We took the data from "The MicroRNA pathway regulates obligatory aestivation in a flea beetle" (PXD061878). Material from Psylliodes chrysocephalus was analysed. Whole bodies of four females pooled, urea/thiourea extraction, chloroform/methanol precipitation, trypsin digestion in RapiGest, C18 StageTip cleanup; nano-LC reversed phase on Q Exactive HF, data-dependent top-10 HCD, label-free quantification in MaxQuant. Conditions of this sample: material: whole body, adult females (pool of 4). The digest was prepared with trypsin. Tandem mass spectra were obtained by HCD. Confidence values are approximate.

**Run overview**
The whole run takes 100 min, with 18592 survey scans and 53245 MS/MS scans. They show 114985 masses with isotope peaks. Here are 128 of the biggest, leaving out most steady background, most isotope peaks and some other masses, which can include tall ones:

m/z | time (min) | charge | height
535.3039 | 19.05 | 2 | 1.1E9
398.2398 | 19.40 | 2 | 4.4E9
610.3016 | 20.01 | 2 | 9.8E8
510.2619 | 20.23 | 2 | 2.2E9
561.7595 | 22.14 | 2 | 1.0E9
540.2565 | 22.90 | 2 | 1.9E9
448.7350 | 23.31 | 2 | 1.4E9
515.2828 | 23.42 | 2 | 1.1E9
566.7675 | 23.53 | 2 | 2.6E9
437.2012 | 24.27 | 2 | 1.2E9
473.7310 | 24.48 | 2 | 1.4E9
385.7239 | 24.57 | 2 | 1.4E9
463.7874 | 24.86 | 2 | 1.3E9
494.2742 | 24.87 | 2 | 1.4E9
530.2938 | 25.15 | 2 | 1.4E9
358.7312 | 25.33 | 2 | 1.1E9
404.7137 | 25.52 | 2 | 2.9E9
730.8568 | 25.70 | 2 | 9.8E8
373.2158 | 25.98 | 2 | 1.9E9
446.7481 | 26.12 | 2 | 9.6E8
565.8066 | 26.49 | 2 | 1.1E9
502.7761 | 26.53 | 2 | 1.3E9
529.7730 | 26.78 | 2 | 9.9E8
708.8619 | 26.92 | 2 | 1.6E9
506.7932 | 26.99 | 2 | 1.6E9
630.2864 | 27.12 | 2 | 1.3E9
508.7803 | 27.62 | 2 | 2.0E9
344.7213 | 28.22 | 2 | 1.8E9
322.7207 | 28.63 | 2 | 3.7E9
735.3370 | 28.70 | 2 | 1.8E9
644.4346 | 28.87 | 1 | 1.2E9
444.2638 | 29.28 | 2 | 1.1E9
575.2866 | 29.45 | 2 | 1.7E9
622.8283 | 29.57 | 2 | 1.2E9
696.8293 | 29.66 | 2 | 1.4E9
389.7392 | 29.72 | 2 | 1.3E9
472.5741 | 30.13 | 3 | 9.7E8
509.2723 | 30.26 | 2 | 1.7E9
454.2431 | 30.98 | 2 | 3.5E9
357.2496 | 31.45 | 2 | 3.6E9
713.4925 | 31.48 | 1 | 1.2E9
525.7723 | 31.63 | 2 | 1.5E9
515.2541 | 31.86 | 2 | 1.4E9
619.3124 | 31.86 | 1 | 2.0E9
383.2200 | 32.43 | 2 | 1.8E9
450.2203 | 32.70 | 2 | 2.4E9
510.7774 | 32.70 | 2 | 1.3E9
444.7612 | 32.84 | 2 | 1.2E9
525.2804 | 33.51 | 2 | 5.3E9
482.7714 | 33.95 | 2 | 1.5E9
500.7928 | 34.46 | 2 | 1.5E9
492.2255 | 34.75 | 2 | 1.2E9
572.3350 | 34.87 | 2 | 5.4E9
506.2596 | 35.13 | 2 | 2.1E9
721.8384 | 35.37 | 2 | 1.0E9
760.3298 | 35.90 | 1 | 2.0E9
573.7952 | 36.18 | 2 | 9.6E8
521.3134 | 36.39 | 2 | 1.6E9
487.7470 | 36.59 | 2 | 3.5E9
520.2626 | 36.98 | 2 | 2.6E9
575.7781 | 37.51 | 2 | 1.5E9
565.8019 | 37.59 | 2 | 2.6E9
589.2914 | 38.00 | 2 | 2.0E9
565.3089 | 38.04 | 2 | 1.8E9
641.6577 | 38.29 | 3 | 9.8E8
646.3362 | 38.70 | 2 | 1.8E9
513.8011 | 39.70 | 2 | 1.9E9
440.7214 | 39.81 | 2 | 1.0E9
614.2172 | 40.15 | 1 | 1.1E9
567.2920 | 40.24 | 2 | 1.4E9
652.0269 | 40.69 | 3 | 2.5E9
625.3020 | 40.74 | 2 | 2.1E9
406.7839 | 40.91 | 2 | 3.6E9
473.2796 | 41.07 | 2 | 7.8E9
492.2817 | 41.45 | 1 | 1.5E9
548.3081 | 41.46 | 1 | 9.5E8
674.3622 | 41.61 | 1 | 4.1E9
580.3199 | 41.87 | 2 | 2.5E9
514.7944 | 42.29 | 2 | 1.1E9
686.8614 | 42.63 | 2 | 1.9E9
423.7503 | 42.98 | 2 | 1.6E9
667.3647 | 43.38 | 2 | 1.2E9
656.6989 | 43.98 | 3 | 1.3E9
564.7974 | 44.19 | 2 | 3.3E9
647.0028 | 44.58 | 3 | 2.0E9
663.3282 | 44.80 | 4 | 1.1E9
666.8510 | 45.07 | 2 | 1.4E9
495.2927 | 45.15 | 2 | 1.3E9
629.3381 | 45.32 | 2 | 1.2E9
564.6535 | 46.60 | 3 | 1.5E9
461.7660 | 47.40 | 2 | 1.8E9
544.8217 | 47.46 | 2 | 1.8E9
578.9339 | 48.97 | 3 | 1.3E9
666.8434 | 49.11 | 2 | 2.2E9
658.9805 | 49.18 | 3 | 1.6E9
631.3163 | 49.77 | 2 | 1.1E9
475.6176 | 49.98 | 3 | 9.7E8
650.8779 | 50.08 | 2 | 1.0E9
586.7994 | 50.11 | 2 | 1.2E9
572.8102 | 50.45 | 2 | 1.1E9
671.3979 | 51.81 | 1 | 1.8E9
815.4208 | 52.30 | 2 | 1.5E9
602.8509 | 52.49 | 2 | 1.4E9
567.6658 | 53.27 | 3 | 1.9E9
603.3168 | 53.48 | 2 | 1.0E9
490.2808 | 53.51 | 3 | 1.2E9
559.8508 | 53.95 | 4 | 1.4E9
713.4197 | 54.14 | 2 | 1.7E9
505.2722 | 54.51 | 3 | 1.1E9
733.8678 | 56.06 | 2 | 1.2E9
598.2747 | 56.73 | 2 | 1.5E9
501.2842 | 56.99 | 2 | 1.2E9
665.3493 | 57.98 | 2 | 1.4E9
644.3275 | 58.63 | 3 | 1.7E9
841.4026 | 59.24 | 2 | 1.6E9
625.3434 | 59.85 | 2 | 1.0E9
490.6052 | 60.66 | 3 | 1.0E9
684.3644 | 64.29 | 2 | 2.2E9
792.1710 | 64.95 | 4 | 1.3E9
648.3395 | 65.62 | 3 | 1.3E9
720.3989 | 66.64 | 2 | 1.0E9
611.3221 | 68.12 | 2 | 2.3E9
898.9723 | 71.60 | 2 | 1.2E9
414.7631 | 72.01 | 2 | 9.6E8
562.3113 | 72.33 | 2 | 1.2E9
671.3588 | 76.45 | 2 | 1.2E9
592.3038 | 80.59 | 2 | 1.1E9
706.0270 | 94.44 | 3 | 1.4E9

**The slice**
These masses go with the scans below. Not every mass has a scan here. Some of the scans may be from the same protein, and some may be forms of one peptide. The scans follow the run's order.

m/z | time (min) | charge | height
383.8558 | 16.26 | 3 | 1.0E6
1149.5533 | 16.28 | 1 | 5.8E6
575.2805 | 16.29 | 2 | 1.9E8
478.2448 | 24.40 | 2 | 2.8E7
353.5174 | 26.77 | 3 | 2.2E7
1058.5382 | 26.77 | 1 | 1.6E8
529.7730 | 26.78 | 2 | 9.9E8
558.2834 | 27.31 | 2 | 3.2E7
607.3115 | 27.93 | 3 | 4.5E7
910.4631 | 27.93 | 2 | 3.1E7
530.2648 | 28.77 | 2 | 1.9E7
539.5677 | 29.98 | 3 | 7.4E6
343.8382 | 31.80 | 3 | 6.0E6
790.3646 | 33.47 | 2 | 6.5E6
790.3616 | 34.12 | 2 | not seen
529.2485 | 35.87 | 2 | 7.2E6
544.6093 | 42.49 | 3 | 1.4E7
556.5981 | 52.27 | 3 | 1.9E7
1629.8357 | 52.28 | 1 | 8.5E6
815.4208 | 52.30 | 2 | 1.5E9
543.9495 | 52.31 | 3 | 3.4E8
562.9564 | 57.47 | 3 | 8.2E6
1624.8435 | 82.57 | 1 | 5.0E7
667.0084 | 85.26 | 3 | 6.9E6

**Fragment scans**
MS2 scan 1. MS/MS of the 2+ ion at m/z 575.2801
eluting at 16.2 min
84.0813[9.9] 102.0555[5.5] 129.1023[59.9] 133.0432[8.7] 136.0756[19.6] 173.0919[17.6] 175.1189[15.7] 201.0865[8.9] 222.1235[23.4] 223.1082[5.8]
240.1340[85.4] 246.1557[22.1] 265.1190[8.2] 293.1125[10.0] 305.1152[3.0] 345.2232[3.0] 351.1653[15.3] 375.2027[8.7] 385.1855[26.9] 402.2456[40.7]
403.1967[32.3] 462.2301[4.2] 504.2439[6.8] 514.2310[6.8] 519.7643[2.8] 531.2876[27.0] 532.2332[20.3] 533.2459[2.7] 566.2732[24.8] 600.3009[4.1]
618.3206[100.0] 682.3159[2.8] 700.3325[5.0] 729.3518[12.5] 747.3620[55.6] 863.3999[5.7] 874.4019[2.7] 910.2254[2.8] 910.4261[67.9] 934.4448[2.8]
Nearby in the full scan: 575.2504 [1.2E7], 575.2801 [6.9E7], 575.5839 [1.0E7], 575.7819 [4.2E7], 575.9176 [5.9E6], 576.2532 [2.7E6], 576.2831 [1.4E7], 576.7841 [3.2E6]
Ions assigned: 84.08 immonium K-NH3; 102.06 immonium E; 136.08 immonium Y; 175.12 y1; 222.12 b2-H2O; 223.11 b2-NH3; 240.13 b2; 246.16 y2; 265.12 int YE-CO; 293.11 int YE; 345.22 y3; 375.20 a3; 385.19 b3-H2O; 402.25 y4; 403.20 b3; 514.23 b4-H2O; 519.76 y9²⁺; 531.29 y5; 566.27 prec-H2O²⁺; 618.32 y6; 729.35 y7-H2O; 747.36 y7; 910.43 y8
Shortlist: {"[-17.0265]-QKYESEGVAR": "secure, 99%"}
Source protein: Myosin heavy chain, muscle (PSYICH_LOCUS1747, A0A9P0CBR1)

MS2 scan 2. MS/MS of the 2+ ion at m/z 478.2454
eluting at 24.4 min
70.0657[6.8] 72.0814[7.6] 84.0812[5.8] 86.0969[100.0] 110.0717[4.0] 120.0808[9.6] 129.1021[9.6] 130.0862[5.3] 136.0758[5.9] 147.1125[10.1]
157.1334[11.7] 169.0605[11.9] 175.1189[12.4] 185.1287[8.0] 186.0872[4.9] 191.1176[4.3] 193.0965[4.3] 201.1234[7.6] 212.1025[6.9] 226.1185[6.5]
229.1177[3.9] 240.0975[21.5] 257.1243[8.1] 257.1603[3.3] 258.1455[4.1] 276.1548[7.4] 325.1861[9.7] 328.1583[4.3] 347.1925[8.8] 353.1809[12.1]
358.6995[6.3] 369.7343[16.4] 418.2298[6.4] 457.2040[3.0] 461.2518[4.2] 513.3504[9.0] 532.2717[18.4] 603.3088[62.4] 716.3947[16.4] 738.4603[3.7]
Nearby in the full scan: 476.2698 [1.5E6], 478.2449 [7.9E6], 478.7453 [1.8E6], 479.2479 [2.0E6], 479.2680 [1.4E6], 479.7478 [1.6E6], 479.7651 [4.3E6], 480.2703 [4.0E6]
Ions assigned: 84.08 immonium K-NH3; 86.10 immonium L/I; 129.10 y1-H2O; 130.09 y1-NH3; 147.11 y1; 157.13 int AI-CO; 169.06 b2; 185.13 int AI; 186.09 int AN; 212.10 a3; 240.10 b3; 257.12 int ANA; 258.15 y2-H2O; 276.15 y2; 325.19 a4; 328.16 int ANAA; 347.19 y3; 353.18 b4; 358.70 y7²⁺; 418.23 y4; 532.27 y5; 603.31 y6; 716.39 y7
Shortlist: {"AN[-17.0265]AIANAAEK": "favoured, 65%"}
Source protein: Myosin heavy chain, muscle (PSYICH_LOCUS1747, A0A9P0CBR1), if the peptide is right

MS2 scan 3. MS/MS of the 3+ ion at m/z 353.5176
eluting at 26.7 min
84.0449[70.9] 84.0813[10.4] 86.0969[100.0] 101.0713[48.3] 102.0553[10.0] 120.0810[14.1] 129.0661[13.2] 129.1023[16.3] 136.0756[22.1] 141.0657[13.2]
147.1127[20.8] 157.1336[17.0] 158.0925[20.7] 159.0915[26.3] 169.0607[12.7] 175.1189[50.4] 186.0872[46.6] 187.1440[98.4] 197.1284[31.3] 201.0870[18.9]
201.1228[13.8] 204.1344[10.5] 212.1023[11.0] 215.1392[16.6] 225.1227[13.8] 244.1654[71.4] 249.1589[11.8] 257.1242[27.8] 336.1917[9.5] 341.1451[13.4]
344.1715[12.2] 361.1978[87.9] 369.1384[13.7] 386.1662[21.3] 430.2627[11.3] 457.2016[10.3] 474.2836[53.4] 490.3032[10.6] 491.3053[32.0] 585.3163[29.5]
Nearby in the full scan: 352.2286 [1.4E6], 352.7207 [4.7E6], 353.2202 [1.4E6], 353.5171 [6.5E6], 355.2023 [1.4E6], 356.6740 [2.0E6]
Ions assigned: 84.04 immonium E-H2O; 86.10 immonium L/I; 101.07 immonium Q; 102.06 immonium E; 158.09 a2; 159.09 immonium W; 169.06 b2-NH3; 175.12 y1; 186.09 b2; 201.09 int AE; 257.12 b3; 344.17 y2-NH3; 361.20 y2; 369.14 b4-NH3; 386.17 b4; 457.20 b5; 474.28 y3; 585.32 y4-NH3
Shortlist: {"ANAEAQLWR": "secure, 99%"}
Source protein: Myosin heavy chain, muscle (PSYICH_LOCUS1747, A0A9P0CBR1)

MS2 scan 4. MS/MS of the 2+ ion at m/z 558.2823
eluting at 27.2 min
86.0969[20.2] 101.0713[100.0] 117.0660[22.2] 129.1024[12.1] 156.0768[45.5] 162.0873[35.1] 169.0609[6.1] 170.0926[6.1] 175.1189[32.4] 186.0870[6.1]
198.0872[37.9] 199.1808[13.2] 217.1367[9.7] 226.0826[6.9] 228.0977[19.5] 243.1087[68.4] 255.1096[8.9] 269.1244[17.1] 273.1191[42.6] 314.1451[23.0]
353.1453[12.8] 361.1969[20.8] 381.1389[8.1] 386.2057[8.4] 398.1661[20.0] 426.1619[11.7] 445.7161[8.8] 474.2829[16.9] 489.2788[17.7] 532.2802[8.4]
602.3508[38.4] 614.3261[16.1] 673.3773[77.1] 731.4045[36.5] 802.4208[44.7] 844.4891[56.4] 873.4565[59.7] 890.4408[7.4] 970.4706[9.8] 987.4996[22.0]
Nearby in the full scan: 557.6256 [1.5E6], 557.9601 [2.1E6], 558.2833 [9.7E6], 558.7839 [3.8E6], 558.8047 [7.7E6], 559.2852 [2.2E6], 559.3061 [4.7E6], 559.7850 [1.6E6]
Against scan 3, the neutral mass is about 57.02 Da heavier. Shared peaks include scan 3's y1, y2 and y3. Moved by the same mass: scan 3's b2 to 243.11, b3 to 314.15.
Ions assigned: 86.10 immonium L/I; 101.07 a1; 175.12 y1; 186.09 int NA; 226.08 b2-NH3; 243.11 b2; 314.15 b3; 361.20 y2; 426.16 b4-NH3; 474.28 y3; 673.38 y5; 802.42 y6; 873.46 y7; 970.47 y8-NH3; 987.50 y8
Shortlist: {"[+57.0215]-ANAEAQLWR": "favoured, 80%"}
Source protein: Myosin heavy chain, muscle (PSYICH_LOCUS1747, A0A9P0CBR1), if the peptide is right

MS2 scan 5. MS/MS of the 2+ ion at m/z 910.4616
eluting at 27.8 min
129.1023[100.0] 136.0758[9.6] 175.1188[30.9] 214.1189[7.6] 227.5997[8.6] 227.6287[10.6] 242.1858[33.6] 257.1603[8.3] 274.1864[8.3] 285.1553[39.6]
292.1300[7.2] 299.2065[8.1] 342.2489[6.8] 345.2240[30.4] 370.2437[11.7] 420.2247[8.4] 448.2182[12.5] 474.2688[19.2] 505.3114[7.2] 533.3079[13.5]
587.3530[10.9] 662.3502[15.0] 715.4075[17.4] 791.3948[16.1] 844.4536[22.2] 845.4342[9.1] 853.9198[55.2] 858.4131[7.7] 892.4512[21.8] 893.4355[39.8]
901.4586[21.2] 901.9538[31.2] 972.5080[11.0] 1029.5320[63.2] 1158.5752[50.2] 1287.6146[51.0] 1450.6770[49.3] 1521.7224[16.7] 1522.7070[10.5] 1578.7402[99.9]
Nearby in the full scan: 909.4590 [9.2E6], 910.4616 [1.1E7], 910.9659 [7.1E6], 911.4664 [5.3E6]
Ions assigned: 136.08 immonium Y; 175.12 y1; 242.19 b2; 257.16 y2-NH3; 274.19 y2; 292.13 int GAY; 299.21 b3; 342.25 a4; 345.22 y3; 370.24 b4; 420.22 int KGAY; 474.27 y4; 505.31 a5; 533.31 b5; 587.35 y5; 662.35 b6; 715.41 y6; 791.39 b7; 844.45 y7; 853.92 y15²⁺; 901.46 prec-H2O²⁺; 901.95 prec-NH3²⁺; 972.51 y8; 1029.53 y9; 1158.58 y10; 1287.61 y11; 1450.68 y12; 1521.72 y13; 1578.74 y14
Shortlist: {"LKGAYEEGQEQLEAVR": "secure, 99%"}
Source protein: Myosin heavy chain, muscle (PSYICH_LOCUS1747, A0A9P0CBR1)

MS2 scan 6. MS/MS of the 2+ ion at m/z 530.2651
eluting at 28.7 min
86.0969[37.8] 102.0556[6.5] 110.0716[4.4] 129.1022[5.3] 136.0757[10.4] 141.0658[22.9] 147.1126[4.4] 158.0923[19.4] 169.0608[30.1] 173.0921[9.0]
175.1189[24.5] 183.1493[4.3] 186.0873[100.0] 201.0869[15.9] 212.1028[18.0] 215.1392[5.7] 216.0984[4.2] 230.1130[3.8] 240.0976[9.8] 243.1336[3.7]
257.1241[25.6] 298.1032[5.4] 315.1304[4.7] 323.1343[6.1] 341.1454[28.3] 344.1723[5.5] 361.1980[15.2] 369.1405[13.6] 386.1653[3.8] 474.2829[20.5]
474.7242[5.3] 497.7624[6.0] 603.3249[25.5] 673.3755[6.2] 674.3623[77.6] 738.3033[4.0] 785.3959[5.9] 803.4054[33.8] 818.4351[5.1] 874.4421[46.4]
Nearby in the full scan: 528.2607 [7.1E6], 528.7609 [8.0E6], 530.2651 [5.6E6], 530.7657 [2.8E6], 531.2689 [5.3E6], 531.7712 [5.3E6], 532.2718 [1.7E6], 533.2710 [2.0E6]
Compared with scan 3, this peptide measures about 0.98 Da heavier. Recurring here: that scan's b2, b3, b4, y1, y2 and y3.
Ions assigned: 86.10 immonium L/I; 102.06 immonium E; 158.09 a2; 169.06 b2-NH3; 173.09 int AE-CO; 175.12 y1; 186.09 b2; 201.09 int AE; 215.14 int Q[+0.9840]L-CO; 240.10 b3-NH3; 243.13 int Q[+0.9840]L; 257.12 b3; 315.13 int NAE; 344.17 y2-NH3; 361.20 y2; 369.14 b4-NH3; 386.17 b4; 474.28 y3; 603.32 y4; 674.36 y5; 785.40 y6-H2O; 803.41 y6; 874.44 y7
Shortlist: {"ANAEAQ[+0.9840]LWR": "secure, 99%"}
Source protein: Myosin heavy chain, muscle (PSYICH_LOCUS1747, A0A9P0CBR1)

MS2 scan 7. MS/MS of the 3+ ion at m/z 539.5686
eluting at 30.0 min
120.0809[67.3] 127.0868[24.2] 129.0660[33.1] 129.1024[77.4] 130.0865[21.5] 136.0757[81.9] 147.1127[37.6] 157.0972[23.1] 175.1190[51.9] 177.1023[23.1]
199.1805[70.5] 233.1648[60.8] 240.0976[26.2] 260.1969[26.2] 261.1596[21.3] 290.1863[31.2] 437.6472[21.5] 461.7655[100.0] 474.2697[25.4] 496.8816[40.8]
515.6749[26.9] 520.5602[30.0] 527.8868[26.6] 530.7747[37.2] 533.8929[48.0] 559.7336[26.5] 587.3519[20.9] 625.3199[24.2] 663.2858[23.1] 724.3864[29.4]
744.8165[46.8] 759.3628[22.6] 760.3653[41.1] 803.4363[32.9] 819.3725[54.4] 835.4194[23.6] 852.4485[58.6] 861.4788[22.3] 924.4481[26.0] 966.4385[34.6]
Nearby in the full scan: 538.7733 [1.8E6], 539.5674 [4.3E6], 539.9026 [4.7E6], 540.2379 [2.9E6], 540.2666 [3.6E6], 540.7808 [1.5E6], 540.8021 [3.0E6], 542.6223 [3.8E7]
Ions assigned: 129.07 b2; 136.08 immonium Y; 175.12 y1; 474.27 y4; 496.88 y12³⁺; 520.56 y13³⁺; 533.89 prec-NH3³⁺; 587.35 y5; 663.29 y11²⁺; 744.82 y12²⁺
Shortlist: {"GAYEEGQEQLEAVR, carrying a calcium ion in place of two protons (+37.947 Da) at an undetermined site": "uncertain, 40%"}
Source protein: Myosin heavy chain, muscle (PSYICH_LOCUS1747, A0A9P0CBR1), if the peptide is right

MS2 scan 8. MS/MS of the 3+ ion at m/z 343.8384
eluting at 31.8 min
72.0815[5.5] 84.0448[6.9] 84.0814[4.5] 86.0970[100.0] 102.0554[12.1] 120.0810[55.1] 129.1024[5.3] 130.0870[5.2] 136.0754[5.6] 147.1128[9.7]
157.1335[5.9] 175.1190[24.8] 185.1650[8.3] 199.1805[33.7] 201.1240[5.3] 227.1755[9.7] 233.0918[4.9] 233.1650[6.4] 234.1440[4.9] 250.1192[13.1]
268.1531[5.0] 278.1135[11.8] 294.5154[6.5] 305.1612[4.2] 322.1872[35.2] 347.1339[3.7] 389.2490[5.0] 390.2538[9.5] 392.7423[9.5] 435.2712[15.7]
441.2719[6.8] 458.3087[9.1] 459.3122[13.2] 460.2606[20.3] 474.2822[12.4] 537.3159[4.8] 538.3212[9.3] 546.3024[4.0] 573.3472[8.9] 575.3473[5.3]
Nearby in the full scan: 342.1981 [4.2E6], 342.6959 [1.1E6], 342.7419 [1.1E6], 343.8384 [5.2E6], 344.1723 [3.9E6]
Ions assigned: 84.04 immonium E-H2O; 86.10 immonium L/I; 102.06 immonium E; 120.08 immonium F; 136.08 immonium Y; 175.12 y1; 250.12 a2; 278.11 b2; 305.16 y2-NH3; 322.19 y2; 347.13 b3-H2O; 435.27 y3; 546.30 y4-H2O
Shortlist: {"NYSTELFR": "probable, 95%"}
Source protein: Myosin heavy chain, muscle (PSYICH_LOCUS1747, A0A9P0CBR1)

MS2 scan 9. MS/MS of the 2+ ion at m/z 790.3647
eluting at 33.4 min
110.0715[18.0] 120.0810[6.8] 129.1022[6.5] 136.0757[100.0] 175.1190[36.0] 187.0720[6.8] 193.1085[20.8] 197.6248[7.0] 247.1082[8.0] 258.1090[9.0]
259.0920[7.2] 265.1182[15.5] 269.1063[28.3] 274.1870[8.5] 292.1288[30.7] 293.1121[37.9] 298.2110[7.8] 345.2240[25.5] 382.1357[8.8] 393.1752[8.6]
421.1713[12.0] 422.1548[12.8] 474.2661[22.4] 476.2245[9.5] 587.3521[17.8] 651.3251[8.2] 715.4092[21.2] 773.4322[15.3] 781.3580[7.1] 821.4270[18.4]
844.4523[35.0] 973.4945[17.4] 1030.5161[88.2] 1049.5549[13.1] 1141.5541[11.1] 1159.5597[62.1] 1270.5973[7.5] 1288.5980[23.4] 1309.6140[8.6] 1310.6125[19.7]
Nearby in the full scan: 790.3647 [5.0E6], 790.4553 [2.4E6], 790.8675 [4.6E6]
Against scan 5, the neutral mass is about 240.19 Da lighter. Shared peaks include scan 5's y1, y2, y3, y4, y5, y6 and y7.
Ions assigned: 136.08 immonium Y; 175.12 y1; 187.07 int EG; 258.11 int EQ; 259.09 int EE; 265.12 int YE-CO; 274.19 y2; 292.13 b3; 293.11 int YE; 345.22 y3; 393.18 a4; 421.17 b4; 422.15 int YEE; 474.27 y4; 587.35 y5; 715.41 y6; 781.36 prec-H2O²⁺; 844.45 y7; 973.49 y8; 1030.52 y9; 1141.55 y10-H2O; 1159.56 y10; 1270.60 y11-H2O; 1288.60 y11
Shortlist: {"GAYEEGQ[+0.9840]EQLEAVR": "secure, 99%"}
Source protein: Myosin heavy chain, muscle (PSYICH_LOCUS1747, A0A9P0CBR1)

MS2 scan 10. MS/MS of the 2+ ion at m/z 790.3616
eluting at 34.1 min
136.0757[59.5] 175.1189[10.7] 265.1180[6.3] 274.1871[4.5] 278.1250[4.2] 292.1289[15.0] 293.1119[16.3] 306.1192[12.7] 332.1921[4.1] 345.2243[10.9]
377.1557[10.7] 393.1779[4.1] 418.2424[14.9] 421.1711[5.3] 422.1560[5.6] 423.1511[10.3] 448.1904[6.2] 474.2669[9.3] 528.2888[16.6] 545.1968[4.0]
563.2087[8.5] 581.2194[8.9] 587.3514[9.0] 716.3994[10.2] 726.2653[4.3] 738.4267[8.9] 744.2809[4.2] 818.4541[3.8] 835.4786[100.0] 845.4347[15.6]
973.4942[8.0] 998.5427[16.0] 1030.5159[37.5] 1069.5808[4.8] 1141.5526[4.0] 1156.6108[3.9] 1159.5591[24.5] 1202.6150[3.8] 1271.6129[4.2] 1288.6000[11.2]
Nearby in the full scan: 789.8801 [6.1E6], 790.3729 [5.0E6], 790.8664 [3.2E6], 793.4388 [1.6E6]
The same precursor as scan 9. A modification may sit on another residue here, which would move the fragments between the two sites. Recurring here: scan 9's y2, y3, y4, y5, y8, y9, y10 and y11.
Ions assigned: 136.08 immonium Y; 175.12 y1; 265.12 int YE-CO; 274.19 y2; 292.13 b3; 293.11 int YE; 345.22 y3; 393.18 a4; 421.17 b4; 422.16 int YEE; 474.27 y4; 587.35 y5; 716.40 y6; 845.43 y7; 973.49 y8; 1030.52 y9; 1141.55 y10-H2O; 1159.56 y10; 1288.60 y11
Shortlist: {"GAYEEGQEQ[+0.9840]LEAVR": "secure, 99%"}
Source protein: Myosin heavy chain, muscle (PSYICH_LOCUS1747, A0A9P0CBR1)

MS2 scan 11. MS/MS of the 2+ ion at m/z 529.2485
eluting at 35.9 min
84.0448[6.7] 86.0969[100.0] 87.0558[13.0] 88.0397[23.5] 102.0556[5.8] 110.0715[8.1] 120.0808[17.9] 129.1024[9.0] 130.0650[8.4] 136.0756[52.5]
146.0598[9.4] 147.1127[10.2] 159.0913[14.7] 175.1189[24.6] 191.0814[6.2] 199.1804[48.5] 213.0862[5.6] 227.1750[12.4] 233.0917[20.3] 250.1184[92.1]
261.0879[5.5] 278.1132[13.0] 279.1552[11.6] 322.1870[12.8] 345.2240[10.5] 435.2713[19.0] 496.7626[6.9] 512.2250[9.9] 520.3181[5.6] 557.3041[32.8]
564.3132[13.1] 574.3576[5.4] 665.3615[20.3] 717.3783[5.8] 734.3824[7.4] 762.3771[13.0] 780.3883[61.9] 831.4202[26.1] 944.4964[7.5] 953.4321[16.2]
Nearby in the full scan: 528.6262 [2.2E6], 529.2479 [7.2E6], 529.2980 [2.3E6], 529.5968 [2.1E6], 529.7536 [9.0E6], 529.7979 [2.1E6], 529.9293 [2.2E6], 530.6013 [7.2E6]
Compared with scan 8, the neutral mass is about 27.99 Da heavier. Shared peaks include that scan's b2, y1, y2 and y3.
Ions assigned: 84.04 immonium E-H2O; 86.10 immonium L/I; 87.06 a1; 102.06 immonium E; 120.08 immonium F; 136.08 immonium Y; 175.12 y1; 250.12 a2; 261.09 b2-NH3; 278.11 b2; 322.19 y2; 435.27 y3; 564.31 y4; 665.36 y5; 762.38 y6-H2O; 780.39 y6
Shortlist: {"NYS[+27.9949]TELFR": "probable, 90%"}
Source protein: Myosin heavy chain, muscle (PSYICH_LOCUS1747, A0A9P0CBR1)

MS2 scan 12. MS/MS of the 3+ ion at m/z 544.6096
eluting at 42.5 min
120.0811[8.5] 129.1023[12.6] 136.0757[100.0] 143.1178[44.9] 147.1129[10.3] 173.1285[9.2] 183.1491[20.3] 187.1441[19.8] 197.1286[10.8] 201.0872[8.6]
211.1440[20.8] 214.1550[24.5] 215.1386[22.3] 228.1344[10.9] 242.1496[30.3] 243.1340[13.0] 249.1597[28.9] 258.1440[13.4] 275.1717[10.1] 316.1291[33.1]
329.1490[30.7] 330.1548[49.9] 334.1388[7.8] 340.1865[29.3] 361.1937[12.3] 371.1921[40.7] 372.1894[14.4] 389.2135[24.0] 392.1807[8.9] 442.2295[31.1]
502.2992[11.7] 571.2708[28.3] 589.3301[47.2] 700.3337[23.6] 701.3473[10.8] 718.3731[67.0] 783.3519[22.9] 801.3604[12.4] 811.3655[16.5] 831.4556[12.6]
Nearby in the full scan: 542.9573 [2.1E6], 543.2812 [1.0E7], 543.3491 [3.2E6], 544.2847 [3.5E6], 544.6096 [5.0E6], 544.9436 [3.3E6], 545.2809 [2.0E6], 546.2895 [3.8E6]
Ions assigned: 129.10 y1-H2O; 143.12 a1; 147.11 y1; 187.14 int TI-CO; 197.13 int TI-H2O; 201.09 int AE; 214.16 a2; 215.14 int TI; 228.13 int LN; 242.15 b2; 243.13 int IE; 258.14 y2-NH3; 275.17 y2; 371.19 b3; 372.19 y3-NH3; 389.21 y3; 442.23 b4; 502.30 y4; 571.27 b5; 589.33 y5; 701.35 y6-NH3; 718.37 y6; 783.35 b7-H2O; 801.36 b7; 831.46 y7
Shortlist: {"[+57.0215]-LAEAEETIESLNQK": "favoured, 75%"}
Source protein: Myosin heavy chain, muscle (PSYICH_LOCUS1747, A0A9P0CBR1), if the peptide is right

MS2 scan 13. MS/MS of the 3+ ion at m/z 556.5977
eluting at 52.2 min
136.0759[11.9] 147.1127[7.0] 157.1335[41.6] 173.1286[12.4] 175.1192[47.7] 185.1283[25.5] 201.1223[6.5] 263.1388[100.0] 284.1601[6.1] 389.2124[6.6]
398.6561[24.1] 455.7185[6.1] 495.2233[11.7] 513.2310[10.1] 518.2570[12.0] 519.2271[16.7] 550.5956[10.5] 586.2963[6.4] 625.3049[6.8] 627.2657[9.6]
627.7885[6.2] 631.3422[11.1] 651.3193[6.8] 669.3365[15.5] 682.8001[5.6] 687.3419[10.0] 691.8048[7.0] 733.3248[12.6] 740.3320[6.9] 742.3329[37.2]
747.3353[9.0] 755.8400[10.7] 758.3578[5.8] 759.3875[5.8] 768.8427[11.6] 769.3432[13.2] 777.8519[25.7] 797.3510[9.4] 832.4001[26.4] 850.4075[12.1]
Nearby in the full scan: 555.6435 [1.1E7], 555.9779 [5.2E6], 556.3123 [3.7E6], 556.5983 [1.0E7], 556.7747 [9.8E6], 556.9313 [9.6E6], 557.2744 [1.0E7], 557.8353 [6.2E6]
Ions assigned: none made
Shortlist: unidentified

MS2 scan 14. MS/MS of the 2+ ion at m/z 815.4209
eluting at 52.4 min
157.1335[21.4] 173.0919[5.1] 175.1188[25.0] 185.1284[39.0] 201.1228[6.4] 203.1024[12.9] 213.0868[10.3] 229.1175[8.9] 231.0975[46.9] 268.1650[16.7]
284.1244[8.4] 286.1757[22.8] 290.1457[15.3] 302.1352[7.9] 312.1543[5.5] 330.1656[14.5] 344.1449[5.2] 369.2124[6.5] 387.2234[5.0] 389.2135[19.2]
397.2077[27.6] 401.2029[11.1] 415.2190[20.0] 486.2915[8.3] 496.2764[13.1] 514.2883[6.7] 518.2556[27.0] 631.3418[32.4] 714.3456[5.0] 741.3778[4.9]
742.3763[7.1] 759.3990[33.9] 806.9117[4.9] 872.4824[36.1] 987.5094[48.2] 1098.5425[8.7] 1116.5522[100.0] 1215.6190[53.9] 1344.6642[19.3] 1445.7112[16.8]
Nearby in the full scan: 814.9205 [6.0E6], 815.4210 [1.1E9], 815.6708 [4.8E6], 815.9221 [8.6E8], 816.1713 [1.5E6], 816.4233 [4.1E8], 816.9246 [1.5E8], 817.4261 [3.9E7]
Ions assigned: 157.13 a2; 173.09 int AT; 175.12 y1; 185.13 b2; 201.12 int EV-CO; 203.10 int TE-CO; 213.09 int TE-H2O; 229.12 int EV; 231.10 int TE; 268.17 b3-H2O; 284.12 int ATE-H2O; 286.18 b3; 290.15 y2; 302.14 int ATE; 312.15 int TEV-H2O; 330.17 int TEV; 344.14 int VED; 387.22 a4; 389.21 y3; 397.21 b4-H2O; 401.20 int ATEV; 415.22 b4; 486.29 a5; 496.28 b5-H2O; 514.29 b5; 518.26 y4; 631.34 y5; 742.38 y6-NH3; 759.40 y6; 806.91 prec-NH3²⁺; 872.48 y7; 987.51 y8; 1098.54 y9-H2O; 1116.55 y9; 1215.62 y10; 1344.66 y11; 1445.71 y12
Shortlist: {"LATEVEDLQLEVDR": "secure, 99%"}
Source protein: Myosin heavy chain, muscle (PSYICH_LOCUS1747, A0A9P0CBR1)

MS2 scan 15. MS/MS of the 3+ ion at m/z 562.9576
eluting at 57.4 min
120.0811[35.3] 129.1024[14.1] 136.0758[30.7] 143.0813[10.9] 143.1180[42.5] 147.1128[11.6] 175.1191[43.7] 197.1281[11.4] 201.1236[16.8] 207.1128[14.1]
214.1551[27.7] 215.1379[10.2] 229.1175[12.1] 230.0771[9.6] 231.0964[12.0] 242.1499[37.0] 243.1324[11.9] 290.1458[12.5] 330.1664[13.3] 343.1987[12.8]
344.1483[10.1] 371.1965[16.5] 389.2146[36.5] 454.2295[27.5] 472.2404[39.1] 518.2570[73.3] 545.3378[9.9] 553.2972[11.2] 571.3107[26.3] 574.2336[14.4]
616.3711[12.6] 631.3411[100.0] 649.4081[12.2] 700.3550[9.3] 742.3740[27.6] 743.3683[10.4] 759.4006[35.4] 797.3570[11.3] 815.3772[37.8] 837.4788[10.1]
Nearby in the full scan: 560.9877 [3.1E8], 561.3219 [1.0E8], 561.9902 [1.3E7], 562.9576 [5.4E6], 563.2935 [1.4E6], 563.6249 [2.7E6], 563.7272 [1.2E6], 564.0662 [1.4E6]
Compared with scan 14, this peptide measures about 57.02 Da heavier. Recurring here: scan 14's y1, y2, y3, y4, y5 and y6. Moved by the same mass: that scan's b2 to 242.15, b3 to 343.20, b4 to 472.24, b5 to 571.31.
Ions assigned: 143.12 a1; 175.12 y1; 201.12 int EV-CO; 214.16 a2; 215.14 int LE-CO; 229.12 int EV; 231.10 int TE; 242.15 b2; 243.13 int LE; 290.15 y2; 330.17 int TEV; 343.20 b3; 344.15 int VED; 389.21 y3; 454.23 b4-H2O; 472.24 b4; 518.26 y4; 553.30 b5-H2O; 571.31 b5; 631.34 y5; 700.36 b6; 742.37 y6-NH3; 759.40 y6; 815.38 b7
Shortlist: {"[+57.0215]-LATEVEDLQLEVDR": "favoured, 70%"}
Source protein: Myosin heavy chain, muscle (PSYICH_LOCUS1747, A0A9P0CBR1), if the peptide is right

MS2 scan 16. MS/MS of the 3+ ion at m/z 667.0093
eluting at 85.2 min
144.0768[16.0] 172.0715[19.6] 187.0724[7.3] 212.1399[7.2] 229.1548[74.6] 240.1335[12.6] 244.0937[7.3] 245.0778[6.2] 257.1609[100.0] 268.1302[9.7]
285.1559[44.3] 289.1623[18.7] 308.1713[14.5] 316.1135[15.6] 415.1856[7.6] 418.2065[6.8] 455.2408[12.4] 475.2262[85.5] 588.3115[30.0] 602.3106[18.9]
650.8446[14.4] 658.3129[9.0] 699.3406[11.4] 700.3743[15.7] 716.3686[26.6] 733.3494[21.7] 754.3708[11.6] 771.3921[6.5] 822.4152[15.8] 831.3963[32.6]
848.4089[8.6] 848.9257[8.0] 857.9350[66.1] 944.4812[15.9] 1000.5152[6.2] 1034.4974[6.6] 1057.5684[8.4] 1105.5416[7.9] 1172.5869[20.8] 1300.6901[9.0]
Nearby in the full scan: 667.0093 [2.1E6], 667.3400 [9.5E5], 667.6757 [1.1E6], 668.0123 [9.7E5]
Ions assigned: 144.08 a1; 172.07 b1; 187.07 int AD; 244.09 int DQ; 245.08 int DE; 257.16 a2; 268.13 b2-NH3; 285.16 b2; 289.16 y3; 316.11 int ADE; 415.19 int ADEV; 418.21 y4; 475.23 y5; 588.31 y6; 650.84 y12²⁺; 700.37 y13²⁺; 716.37 y7; 822.42 y15²⁺; 831.40 y8; 848.93 y16-H2O²⁺; 857.94 y16²⁺; 944.48 y9; 1057.57 y10; 1172.59 y11; 1300.69 y12
Shortlist: {"[+57.0215]-NLADEVKDLLDQIGEGGR": "probable, 85%"}
Source protein: Myosin heavy chain, muscle (PSYICH_LOCUS1747, A0A9P0CBR1)

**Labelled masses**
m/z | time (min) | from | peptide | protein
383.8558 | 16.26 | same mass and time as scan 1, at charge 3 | [-17.0265]-QKYESEGVAR | Myosin heavy chain, muscle (A0A9P0CBR1)
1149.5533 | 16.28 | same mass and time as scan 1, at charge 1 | [-17.0265]-QKYESEGVAR | Myosin heavy chain, muscle (A0A9P0CBR1)
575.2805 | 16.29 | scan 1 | [-17.0265]-QKYESEGVAR | Myosin heavy chain, muscle (A0A9P0CBR1)
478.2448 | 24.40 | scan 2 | AN[-17.0265]AIANAAEK (uncertain) | Myosin heavy chain, muscle (A0A9P0CBR1), if the peptide is right
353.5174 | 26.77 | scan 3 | ANAEAQLWR | Myosin heavy chain, muscle (A0A9P0CBR1)
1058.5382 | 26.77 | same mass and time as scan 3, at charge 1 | ANAEAQLWR | Myosin heavy chain, muscle (A0A9P0CBR1)
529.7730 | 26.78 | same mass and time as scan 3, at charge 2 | ANAEAQLWR | Myosin heavy chain, muscle (A0A9P0CBR1)
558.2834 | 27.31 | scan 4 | [+57.0215]-ANAEAQLWR (uncertain) | Myosin heavy chain, muscle (A0A9P0CBR1), if the peptide is right
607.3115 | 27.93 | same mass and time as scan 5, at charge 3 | LKGAYEEGQEQLEAVR | Myosin heavy chain, muscle (A0A9P0CBR1)
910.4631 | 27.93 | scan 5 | LKGAYEEGQEQLEAVR | Myosin heavy chain, muscle (A0A9P0CBR1)
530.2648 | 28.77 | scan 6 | ANAEAQ[+0.9840]LWR | Myosin heavy chain, muscle (A0A9P0CBR1)
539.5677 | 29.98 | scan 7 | GAYEEGQEQLEAVR with a calcium ion in place of two protons (+37.947 Da); the site is not settled (only a guess) | Myosin heavy chain, muscle (A0A9P0CBR1), if the peptide is right
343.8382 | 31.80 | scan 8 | NYSTELFR | Myosin heavy chain, muscle (A0A9P0CBR1)
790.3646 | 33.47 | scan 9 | GAYEEGQ[+0.9840]EQLEAVR | Myosin heavy chain, muscle (A0A9P0CBR1)
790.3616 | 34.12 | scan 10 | GAYEEGQEQ[+0.9840]LEAVR | Myosin heavy chain, muscle (A0A9P0CBR1)
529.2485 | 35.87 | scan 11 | NYS[+27.9949]TELFR | Myosin heavy chain, muscle (A0A9P0CBR1)
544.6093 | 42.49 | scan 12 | [+57.0215]-LAEAEETIESLNQK (uncertain) | Myosin heavy chain, muscle (A0A9P0CBR1), if the peptide is right
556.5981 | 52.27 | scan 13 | not assigned | -
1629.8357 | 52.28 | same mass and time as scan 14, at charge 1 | LATEVEDLQLEVDR | Myosin heavy chain, muscle (A0A9P0CBR1)
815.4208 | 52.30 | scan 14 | LATEVEDLQLEVDR | Myosin heavy chain, muscle (A0A9P0CBR1)
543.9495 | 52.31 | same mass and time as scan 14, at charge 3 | LATEVEDLQLEVDR | Myosin heavy chain, muscle (A0A9P0CBR1)
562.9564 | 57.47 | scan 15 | [+57.0215]-LATEVEDLQLEVDR (uncertain) | Myosin heavy chain, muscle (A0A9P0CBR1), if the peptide is right
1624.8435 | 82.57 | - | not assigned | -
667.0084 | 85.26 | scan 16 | [+57.0215]-NLADEVKDLLDQIGEGGR | Myosin heavy chain, muscle (A0A9P0CBR1)

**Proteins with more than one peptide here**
- Scans 1, 3, 5, 6, 8, 9, 10, 11, 14 and 16: 7 peptides of Myosin heavy chain, muscle (PSYICH_LOCUS1747, A0A9P0CBR1). These scans cover residues 1361-1379, 1418-1431, 1473-1496 and 1501-1518 of its 1962 residues. Scans 2, 4, 7, 12 and 15 may belong here too.